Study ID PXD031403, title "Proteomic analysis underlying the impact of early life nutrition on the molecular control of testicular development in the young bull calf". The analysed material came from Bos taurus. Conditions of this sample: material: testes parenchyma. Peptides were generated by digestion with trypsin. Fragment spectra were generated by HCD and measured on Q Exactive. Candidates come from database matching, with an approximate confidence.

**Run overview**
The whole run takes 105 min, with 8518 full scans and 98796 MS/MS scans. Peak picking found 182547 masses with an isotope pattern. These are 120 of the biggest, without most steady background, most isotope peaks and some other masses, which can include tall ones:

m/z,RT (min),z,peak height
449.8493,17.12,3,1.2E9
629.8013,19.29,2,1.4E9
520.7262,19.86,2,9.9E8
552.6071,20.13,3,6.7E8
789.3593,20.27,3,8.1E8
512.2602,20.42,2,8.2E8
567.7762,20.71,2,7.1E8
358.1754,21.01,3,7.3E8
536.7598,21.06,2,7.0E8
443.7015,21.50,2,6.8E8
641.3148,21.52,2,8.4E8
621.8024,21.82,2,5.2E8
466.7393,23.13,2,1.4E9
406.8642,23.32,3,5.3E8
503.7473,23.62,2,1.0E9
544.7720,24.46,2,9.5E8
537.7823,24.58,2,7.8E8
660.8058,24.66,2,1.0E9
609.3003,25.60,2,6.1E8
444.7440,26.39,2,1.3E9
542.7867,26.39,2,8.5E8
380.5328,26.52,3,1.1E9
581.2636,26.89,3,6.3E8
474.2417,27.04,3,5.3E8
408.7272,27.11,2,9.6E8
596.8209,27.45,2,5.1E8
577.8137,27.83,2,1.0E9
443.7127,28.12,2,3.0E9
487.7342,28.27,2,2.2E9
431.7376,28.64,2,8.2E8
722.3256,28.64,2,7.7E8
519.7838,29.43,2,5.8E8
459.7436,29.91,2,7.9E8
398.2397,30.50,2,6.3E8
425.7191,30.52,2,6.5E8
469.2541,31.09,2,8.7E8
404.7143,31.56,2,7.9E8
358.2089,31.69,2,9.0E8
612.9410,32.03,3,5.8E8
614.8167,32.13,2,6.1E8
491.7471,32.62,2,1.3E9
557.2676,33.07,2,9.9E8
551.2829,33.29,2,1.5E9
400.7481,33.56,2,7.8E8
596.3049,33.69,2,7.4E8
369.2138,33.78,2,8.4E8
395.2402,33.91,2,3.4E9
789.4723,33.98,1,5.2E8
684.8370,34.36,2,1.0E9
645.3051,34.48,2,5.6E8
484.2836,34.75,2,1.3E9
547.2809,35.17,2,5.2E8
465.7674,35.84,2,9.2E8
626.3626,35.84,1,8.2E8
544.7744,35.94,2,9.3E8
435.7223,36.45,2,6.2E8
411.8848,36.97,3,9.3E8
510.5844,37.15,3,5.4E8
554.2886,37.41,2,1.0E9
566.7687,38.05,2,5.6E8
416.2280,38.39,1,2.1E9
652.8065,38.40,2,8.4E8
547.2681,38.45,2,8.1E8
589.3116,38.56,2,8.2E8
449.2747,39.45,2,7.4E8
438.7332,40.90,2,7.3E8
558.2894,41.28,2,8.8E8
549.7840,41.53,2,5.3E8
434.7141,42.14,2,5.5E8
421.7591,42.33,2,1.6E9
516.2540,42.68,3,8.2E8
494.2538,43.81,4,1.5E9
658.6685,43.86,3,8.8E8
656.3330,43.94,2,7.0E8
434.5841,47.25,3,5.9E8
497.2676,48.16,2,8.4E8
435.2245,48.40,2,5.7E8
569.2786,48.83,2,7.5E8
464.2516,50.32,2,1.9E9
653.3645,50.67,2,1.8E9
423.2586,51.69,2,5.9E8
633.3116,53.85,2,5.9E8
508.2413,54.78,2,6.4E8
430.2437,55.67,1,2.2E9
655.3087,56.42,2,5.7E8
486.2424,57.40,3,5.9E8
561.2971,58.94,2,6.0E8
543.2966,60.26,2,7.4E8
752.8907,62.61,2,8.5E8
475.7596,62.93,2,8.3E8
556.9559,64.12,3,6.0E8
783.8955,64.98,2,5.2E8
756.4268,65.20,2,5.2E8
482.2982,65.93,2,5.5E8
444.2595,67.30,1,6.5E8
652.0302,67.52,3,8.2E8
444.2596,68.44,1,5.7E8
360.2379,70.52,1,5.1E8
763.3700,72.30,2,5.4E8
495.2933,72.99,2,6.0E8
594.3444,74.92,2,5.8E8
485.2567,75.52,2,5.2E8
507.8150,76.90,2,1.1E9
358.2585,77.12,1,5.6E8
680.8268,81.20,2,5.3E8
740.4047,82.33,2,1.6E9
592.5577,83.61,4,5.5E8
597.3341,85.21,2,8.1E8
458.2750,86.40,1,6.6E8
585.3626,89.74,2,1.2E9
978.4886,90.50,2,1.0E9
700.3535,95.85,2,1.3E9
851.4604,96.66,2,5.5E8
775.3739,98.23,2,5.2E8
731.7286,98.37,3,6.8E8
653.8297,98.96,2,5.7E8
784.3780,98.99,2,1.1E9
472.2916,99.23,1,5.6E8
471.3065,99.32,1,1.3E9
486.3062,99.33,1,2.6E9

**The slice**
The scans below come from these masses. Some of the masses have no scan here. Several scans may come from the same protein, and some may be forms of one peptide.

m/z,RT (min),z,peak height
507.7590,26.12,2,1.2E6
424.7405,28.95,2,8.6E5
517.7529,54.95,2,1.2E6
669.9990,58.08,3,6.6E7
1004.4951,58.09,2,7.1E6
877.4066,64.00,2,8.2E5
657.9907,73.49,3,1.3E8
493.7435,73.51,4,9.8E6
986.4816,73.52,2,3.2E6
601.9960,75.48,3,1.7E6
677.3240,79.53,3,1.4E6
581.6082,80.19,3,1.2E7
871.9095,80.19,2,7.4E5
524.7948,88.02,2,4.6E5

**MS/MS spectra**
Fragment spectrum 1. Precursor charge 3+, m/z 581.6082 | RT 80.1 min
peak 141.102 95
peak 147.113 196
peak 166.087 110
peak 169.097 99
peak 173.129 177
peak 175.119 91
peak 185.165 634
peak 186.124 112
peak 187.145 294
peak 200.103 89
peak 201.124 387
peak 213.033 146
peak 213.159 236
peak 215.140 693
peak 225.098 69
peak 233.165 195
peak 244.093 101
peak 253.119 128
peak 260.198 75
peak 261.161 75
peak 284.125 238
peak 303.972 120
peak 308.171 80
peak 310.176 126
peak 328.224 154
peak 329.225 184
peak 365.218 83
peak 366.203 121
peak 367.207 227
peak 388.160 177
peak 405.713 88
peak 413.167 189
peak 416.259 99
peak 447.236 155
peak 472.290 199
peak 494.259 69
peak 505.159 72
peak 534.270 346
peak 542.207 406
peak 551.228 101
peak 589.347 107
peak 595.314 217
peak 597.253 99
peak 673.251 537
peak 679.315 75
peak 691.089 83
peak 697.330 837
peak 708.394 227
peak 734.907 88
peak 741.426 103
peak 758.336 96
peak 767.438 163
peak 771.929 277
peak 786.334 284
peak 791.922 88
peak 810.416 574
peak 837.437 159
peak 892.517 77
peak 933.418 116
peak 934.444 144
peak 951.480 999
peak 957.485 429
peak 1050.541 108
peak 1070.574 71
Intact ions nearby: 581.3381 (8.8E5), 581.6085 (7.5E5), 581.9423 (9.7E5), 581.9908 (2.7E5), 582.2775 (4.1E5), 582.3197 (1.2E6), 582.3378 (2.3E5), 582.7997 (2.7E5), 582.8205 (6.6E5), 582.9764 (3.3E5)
Rank 1: PADEEMLFIYSHYK
Match confidence: 99%
Runners-up: nothing close
Annotated peaks: 147.113 [y1 +K], 310.176 [y2 +Y], 447.236 [y3 +H], 534.270 [y4 +S], 697.330 [y5 +Y], 810.416 [y6 +I], 405.713 [y6++], 957.485 [y7 +F], 1070.574 [y8 +L], 169.097 [b2 +PA], 284.125 [b3 +D], 413.167 [b4 +E], 542.207 [b5 +E], 673.251 [b6 +M], 786.334 [b7 +L], 679.315 [y5-H2O], 141.102 [a2], 758.336 [a7], 388.160 [int(YSH)], 505.159 [int(DEEM)], 551.228 [int(YSHY)]

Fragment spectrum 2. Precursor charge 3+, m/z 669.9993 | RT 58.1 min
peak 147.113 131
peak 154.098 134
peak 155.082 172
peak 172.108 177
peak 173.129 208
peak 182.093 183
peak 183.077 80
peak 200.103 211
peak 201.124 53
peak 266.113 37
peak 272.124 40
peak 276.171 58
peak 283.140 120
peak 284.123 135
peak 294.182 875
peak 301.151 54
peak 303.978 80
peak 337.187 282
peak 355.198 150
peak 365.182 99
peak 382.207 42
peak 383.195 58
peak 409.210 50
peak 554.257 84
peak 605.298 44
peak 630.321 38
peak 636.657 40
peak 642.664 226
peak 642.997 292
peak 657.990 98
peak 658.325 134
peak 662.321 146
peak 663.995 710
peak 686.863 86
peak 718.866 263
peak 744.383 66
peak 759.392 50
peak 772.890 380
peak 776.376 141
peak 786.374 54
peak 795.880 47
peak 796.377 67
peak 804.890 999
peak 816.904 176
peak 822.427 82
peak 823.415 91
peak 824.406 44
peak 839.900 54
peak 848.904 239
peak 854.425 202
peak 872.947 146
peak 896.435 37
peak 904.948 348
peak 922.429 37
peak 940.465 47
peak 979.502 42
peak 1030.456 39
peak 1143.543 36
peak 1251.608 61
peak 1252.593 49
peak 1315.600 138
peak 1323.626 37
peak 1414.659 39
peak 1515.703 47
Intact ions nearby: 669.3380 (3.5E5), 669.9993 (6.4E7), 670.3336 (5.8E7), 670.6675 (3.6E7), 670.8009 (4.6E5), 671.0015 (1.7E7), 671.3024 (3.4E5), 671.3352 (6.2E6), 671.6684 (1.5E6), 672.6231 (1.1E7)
Rank 1: QATVGDINTERPGM[+15.9949]LDFK
Match confidence: 99%
Runners-up: nothing close
Annotated peaks: 147.113 [y1 +K], 294.182 [y2 +F], 409.210 [y3 +D], 979.502 [y8], 605.298 [y10++ +TE], 1323.626 [y11 +N], 662.321 [y11++], 718.866 [y12++ +I], 776.376 [y13++ +D], 804.890 [y14++ +G], 854.425 [y15++ +V], 904.948 [y16++ +T], 940.465 [y17++ +A], 200.103 [b2 +QA], 301.151 [b3 +T], 276.171 [y2-H2O], 630.321 [y11-CH4SO++], 686.863 [y12-CH4SO++], 744.383 [y13-CH4SO++], 772.890 [y14-CH4SO++], 795.880 [y14-H2O++], 796.377 [y14-NH3++], 822.427 [y15-CH4SO++], 872.947 [y16-CH4SO++], 896.435 [y16-NH3++], 182.093 [b2-H2O], 183.077 [b2-NH3], 283.140 [b3-H2O], 284.123 [b3-NH3], 382.207 [b4-H2O], 383.195 [b4-NH3], 554.257 [b6-H2O], 848.904 [b16-H2O++], 922.429 [b17-H2O++], 172.108 [a2], 663.995 [prec-H2O+++], 155.082 [int(PG)], 173.129 [int(TV-CO)], 201.124 [int(TV)], 272.124 [int(VGD)]

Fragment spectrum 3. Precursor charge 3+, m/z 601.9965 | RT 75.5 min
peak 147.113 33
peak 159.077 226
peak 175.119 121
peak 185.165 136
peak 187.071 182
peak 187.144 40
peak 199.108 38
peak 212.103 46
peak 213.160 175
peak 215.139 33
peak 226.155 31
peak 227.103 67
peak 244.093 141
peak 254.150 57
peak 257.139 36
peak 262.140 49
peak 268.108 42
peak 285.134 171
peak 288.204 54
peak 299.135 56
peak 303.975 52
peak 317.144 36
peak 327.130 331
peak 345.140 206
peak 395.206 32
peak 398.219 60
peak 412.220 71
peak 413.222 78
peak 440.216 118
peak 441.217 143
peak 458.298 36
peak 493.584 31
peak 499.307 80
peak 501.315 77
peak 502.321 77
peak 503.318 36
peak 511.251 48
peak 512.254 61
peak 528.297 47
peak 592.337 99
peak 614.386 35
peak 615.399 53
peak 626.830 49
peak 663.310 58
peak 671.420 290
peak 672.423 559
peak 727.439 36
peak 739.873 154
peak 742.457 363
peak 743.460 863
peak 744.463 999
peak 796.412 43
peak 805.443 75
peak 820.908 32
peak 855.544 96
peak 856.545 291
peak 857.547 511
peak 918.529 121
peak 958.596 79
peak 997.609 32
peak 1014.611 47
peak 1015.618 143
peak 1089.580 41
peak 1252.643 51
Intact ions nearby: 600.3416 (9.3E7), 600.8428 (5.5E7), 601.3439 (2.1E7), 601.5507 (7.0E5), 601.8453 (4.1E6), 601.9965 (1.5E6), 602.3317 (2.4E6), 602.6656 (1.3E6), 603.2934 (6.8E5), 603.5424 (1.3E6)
Rank 1: VLLPEYGGTK[+58.0055]VVLDDK
Match confidence: 35%
Runners-up: something unlisted [65%]
Annotated peaks: 147.113 [y1 +K], 262.140 [y2 +D], 1089.580 [y10], 1252.643 [y11 +Y], 626.830 [y11++], 739.873 [y13++ +PE], 493.584 [y13+++], 796.412 [y14++ +L], 213.160 [b2 +VL], 185.165 [a2]

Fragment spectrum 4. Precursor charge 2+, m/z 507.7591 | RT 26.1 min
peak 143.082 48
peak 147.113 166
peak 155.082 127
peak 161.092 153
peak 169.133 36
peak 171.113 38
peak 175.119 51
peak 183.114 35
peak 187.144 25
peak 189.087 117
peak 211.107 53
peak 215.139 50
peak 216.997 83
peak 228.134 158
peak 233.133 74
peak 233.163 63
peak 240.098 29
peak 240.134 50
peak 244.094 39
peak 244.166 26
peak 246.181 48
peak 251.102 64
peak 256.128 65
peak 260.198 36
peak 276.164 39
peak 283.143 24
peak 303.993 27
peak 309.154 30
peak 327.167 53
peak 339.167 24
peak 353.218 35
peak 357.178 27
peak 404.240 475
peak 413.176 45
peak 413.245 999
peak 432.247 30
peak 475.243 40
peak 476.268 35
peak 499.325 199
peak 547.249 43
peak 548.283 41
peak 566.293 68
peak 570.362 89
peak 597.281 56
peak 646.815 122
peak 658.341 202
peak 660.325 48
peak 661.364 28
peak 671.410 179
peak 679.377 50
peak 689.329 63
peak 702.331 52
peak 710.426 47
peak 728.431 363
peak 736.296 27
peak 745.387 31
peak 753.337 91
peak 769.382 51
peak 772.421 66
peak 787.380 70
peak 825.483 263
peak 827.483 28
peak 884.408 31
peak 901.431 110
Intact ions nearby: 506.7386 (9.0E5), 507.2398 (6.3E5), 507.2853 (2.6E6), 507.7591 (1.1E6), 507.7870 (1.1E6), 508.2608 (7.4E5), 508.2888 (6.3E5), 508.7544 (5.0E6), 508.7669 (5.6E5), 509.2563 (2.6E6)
Rank 1: INEPEADVK
Match confidence: 99%
Runners-up: nothing close
Annotated peaks: 147.113 [y1 +K], 246.181 [y2 +V], 432.247 [y4 +AD], 658.341 [y6 +PE], 787.380 [y7 +E], 901.431 [y8 +N], 228.134 [b2 +IN], 357.178 [b3 +E], 769.382 [y7-H2O], 884.408 [y8-NH3], 211.107 [b2-NH3], 339.167 [b3-H2O]

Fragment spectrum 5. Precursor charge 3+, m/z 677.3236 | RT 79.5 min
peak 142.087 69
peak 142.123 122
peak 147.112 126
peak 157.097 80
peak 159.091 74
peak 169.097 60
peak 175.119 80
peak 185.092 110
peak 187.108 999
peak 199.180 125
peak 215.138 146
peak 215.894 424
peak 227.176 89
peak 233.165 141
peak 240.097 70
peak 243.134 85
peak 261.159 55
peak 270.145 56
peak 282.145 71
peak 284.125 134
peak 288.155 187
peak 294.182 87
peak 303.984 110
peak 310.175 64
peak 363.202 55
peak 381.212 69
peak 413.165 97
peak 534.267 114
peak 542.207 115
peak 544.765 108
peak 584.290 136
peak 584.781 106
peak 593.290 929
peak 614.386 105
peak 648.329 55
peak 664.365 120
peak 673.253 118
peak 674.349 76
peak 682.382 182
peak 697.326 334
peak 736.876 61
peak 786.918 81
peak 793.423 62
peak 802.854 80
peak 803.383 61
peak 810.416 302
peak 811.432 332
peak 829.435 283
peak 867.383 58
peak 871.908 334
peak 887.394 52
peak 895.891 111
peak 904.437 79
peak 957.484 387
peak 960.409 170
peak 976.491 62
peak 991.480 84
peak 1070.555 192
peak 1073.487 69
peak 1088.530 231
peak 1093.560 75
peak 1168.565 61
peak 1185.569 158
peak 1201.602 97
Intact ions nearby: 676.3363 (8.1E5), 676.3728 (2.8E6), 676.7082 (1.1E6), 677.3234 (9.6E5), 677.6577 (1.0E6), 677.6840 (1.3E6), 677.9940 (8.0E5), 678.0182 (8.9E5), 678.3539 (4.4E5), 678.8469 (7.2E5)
Compared with scan 1, the neutral mass is about 287.15 Da heavier. Recurring here: that scan's y1, y2, y4, y5, y6, y7 and y8. Shifted by that mass: that scan's b6 to 960.409 (b8 here), b7 to 1073.487 (b9 here).
Rank 1: TK[+58.0055]PADEEMLFIYSHYK
Match confidence: 75%
Runners-up: something unlisted [25%]
Annotated peaks: 147.112 [y1 +K], 310.175 [y2 +Y], 534.267 [y4 +SH], 697.326 [y5 +Y], 810.416 [y6 +I], 957.484 [y7 +F], 1070.555 [y8 +L], 1201.602 [y9 +M], 871.908 [y14++], 288.155 [b2 +TK[+58.0055]], 960.409 [b8], 1073.487 [b9 +L], 270.145 [b2-H2O], 284.125 [int(PAD)], 413.165 [int(PADE)], 542.207 [int(PADEE)], 673.253 [int(PADEEM)]

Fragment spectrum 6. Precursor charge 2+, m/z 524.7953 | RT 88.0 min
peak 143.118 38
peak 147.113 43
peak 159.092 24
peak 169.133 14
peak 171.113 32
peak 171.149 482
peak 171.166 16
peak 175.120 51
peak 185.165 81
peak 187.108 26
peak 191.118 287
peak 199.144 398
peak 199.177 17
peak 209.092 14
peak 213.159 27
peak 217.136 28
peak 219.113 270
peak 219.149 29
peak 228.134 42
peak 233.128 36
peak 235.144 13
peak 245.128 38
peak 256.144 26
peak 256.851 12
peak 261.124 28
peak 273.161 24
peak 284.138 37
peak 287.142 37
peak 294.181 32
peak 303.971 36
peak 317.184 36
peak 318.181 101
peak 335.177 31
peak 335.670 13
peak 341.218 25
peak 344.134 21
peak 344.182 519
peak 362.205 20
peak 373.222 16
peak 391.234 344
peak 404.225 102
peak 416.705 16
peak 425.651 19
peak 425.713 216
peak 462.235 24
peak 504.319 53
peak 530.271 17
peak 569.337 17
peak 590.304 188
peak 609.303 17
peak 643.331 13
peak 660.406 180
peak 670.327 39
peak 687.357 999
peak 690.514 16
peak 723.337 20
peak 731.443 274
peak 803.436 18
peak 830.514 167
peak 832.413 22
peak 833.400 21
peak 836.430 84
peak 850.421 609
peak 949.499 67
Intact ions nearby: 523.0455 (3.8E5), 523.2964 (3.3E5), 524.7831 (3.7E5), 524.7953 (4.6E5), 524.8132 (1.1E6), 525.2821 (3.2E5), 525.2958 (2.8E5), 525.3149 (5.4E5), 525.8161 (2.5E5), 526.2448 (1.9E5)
Rank 1: VLLNFWEK
Match confidence: 90%
Runners-up: nothing close
Annotated peaks: 147.113 [y1 +K], 462.235 [y3 +WE], 609.303 [y4 +F], 836.430 [y6 +LN], 213.159 [b2 +VL], 185.165 [a2], 159.092 [imm W]
Probable co-eluting peptide: AFVAGVLPFK [z=2] - 219.113 [b2], 294.181 [y2], 318.181 [b3], 391.234 [y3], 504.319 [y4], 660.406 [y6], 731.443 [y7], 830.514 [y8]

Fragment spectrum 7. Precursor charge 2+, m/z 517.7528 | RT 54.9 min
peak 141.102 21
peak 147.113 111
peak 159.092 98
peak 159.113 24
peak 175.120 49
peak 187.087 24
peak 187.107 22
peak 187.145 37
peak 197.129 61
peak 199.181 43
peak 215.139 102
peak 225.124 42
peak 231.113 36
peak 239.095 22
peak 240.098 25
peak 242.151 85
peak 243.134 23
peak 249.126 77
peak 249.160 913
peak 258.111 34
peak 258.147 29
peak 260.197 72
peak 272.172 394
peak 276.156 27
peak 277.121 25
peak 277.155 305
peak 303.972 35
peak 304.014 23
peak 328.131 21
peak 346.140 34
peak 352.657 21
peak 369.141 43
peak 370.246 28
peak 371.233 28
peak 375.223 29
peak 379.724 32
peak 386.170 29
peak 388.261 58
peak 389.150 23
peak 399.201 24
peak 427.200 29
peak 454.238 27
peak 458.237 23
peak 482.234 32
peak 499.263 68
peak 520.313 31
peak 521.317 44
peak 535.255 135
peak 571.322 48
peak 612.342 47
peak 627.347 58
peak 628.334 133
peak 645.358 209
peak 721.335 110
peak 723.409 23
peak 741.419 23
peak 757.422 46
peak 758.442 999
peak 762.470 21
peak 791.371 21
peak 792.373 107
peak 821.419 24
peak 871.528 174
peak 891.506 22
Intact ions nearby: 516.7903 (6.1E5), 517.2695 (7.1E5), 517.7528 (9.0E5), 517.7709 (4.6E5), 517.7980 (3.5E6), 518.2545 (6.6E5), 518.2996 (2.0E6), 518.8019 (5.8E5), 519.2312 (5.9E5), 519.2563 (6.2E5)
Rank 1: ELAWC[+57.0215]VEK
Match confidence: 99%
Runners-up: nothing close
Annotated peaks: 147.113 [y1 +K], 276.156 [y2 +E], 375.223 [y3 +V], 535.255 [y4 +C[+57.0215]], 721.335 [y5 +W], 792.373 [y6 +A], 243.134 [b2 +EL], 258.147 [y2-H2O], 352.657 [y5-NH3++], 225.124 [b2-H2O], 215.139 [a2], 159.092 [imm W]

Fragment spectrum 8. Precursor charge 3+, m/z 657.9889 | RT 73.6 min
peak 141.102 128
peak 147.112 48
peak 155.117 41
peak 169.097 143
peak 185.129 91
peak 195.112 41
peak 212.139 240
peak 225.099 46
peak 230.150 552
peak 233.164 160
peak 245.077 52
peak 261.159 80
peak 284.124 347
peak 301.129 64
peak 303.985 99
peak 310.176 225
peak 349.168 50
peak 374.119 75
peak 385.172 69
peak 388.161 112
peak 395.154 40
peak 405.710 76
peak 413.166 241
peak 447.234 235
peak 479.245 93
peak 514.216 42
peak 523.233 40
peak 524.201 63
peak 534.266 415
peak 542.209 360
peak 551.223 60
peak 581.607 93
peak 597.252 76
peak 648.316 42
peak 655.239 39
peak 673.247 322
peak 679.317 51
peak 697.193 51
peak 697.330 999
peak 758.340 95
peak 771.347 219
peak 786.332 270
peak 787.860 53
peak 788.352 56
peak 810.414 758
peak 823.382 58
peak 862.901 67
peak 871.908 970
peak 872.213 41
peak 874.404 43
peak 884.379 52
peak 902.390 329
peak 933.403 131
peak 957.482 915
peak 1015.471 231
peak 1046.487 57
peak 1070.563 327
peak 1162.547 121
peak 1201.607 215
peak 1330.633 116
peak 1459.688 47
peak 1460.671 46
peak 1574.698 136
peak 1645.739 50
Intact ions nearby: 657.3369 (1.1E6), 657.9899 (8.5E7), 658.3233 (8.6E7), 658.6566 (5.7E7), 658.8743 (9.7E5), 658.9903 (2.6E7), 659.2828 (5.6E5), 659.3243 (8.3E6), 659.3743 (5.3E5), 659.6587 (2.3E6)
Relative to scan 1, this peptide measures about 229.14 Da heavier. The peaks in common include scan 1's y2, y3, y4, y5, y6, y6++, y7 and y8. Shifted by that mass: scan 1's b5 to 771.347 (b7 here), b6 to 902.390 (b8 here), b7 to 1015.471 (b9 here).
Rank 1: TKPADEEMLFIYSHYK
Match confidence: 99%
Runners-up: nothing close
Annotated peaks: 147.112 [y1 +K], 310.176 [y2 +Y], 447.234 [y3 +H], 534.266 [y4 +S], 697.330 [y5 +Y], 349.168 [y5++], 810.414 [y6 +I], 405.710 [y6++], 957.482 [y7 +F], 479.245 [y7++], 1070.563 [y8 +L], 1201.607 [y9 +M], 1459.688 [y11 +EE], 787.860 [y12++ +D], 1645.739 [y13 +A], 823.382 [y13++], 871.908 [y14++ +P], 581.607 [y14+++], 230.150 [b2 +TK], 771.347 [b7], 902.390 [b8 +M], 1015.471 [b9 +L], 1162.547 [b10 +F], 679.317 [y5-H2O], 862.901 [y14-H2O++], 212.139 [b2-H2O], 884.379 [b8-H2O], 141.102 [int(PA-CO)], 169.097 [int(PA)], 225.099 [int(SH)], 233.164 [int(LF-CO)], 245.077 [int(DE)], 261.159 [int(LF)], 284.124 [int(PAD)], 301.129 [int(HY)], 374.119 [int(DEE)], 388.161 [int(YSH)], 413.166 [int(PADE)], 542.209 [int(PADEE)], 551.223 [int(YSHY)], 673.247 [int(PADEEM)]

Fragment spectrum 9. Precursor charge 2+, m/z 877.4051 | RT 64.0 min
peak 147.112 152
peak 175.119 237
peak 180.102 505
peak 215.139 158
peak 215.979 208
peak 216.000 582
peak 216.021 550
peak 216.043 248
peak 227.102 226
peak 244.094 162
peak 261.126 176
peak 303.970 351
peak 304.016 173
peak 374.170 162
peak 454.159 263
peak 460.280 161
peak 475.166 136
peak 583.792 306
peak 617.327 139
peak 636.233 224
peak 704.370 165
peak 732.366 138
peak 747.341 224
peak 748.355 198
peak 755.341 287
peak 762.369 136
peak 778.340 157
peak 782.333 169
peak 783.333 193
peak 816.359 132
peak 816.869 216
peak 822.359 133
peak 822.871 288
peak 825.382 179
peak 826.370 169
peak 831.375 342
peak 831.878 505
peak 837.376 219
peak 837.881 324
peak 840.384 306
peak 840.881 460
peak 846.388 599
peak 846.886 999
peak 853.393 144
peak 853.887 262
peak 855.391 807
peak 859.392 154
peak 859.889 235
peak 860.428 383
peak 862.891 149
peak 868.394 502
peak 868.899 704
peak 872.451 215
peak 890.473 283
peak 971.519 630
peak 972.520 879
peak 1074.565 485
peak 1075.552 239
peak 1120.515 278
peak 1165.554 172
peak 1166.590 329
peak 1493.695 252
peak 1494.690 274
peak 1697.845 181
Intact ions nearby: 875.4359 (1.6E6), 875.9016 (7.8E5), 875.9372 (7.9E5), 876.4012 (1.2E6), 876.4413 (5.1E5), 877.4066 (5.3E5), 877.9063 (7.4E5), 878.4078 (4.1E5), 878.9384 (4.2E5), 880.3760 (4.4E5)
Rank 1: LM[+15.9949]PEFPQYDQDNLK
Match confidence: 40%
Runners-up: something unlisted [60%]
Annotated peaks: 147.112 [y1 +K], 617.327 [y5], 732.366 [y6 +D], 1120.515 [y9 +PQY], 1493.695 [y12 +PEF], 747.341 [y12++], 261.126 [b2 +LM[+15.9949]], 859.392 [b7], 868.394 [prec-H2O++], 868.899 [prec-NH3++], 1494.690 [y12 isotope]

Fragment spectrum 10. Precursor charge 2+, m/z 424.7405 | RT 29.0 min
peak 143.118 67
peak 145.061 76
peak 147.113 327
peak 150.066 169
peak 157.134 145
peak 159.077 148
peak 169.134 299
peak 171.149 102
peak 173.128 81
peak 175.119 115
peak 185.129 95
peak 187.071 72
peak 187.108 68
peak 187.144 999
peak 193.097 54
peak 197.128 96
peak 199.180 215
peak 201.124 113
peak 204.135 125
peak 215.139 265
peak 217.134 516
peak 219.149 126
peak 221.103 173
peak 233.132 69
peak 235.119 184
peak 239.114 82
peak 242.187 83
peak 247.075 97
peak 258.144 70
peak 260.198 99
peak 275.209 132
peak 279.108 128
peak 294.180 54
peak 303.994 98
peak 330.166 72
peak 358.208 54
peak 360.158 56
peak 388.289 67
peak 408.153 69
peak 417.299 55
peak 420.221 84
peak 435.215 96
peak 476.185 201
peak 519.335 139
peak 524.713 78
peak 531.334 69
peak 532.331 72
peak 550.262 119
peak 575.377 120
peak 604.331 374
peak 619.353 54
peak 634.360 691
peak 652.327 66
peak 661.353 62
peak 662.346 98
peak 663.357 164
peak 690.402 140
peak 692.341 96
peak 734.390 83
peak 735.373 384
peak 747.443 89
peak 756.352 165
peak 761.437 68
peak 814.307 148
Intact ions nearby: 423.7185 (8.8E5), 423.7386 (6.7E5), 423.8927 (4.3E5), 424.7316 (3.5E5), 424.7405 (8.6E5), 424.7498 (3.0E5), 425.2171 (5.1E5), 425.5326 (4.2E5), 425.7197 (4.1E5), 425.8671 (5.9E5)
Rank 1: SVAETITK
Match confidence: 90%
Runners-up: nothing close
Annotated peaks: 147.113 [y1 +K], 761.437 [y7], 187.108 [b2 +SV], 258.144 [b3 +A]

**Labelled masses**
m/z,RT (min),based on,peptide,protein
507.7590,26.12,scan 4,INEPEADVK,LTN1
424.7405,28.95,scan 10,SVAETITK,a variant or close relative of HSPE1
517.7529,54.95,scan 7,ELAWC[+57.0215]VEK,UPF0488 protein C8orf33 homolog (Q2KID8)
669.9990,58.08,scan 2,QATVGDINTERPGM[+15.9949]LDFK,DBI
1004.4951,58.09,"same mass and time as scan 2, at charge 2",QATVGDINTERPGM[+15.9949]LDFK,DBI
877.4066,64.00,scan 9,LM[+15.9949]PEFPQYDQDNLK (only a guess),"LTN1, if the peptide is right"
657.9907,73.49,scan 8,TKPADEEMLFIYSHYK,DBI
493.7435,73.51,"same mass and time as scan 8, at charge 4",TKPADEEMLFIYSHYK,DBI
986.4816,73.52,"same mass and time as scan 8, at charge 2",TKPADEEMLFIYSHYK,DBI
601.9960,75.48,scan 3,VLLPEYGGTK[+58.0055]VVLDDK (only a guess),"HSPE1, if the peptide is right"
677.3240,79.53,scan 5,TK[+58.0055]PADEEMLFIYSHYK (uncertain),"DBI, if the peptide is right"
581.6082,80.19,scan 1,PADEEMLFIYSHYK,DBI
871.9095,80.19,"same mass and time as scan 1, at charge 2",PADEEMLFIYSHYK,DBI
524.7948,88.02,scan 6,VLLNFWEK,LTN1

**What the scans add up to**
- Scans 1, 2 and 8: 3 peptides of Acyl-CoA-binding protein (DBI, P07107). These scans cover residues 18-51 of its 87 residues. Scan 5 may belong here too.
- Scans 4 and 6: 2 peptides of E3 ubiquitin-protein ligase listerin (LTN1, F1MTS8). These scans cover residues 533-540 and 549-557 of its 1813 residues. Scan 9 may belong here too.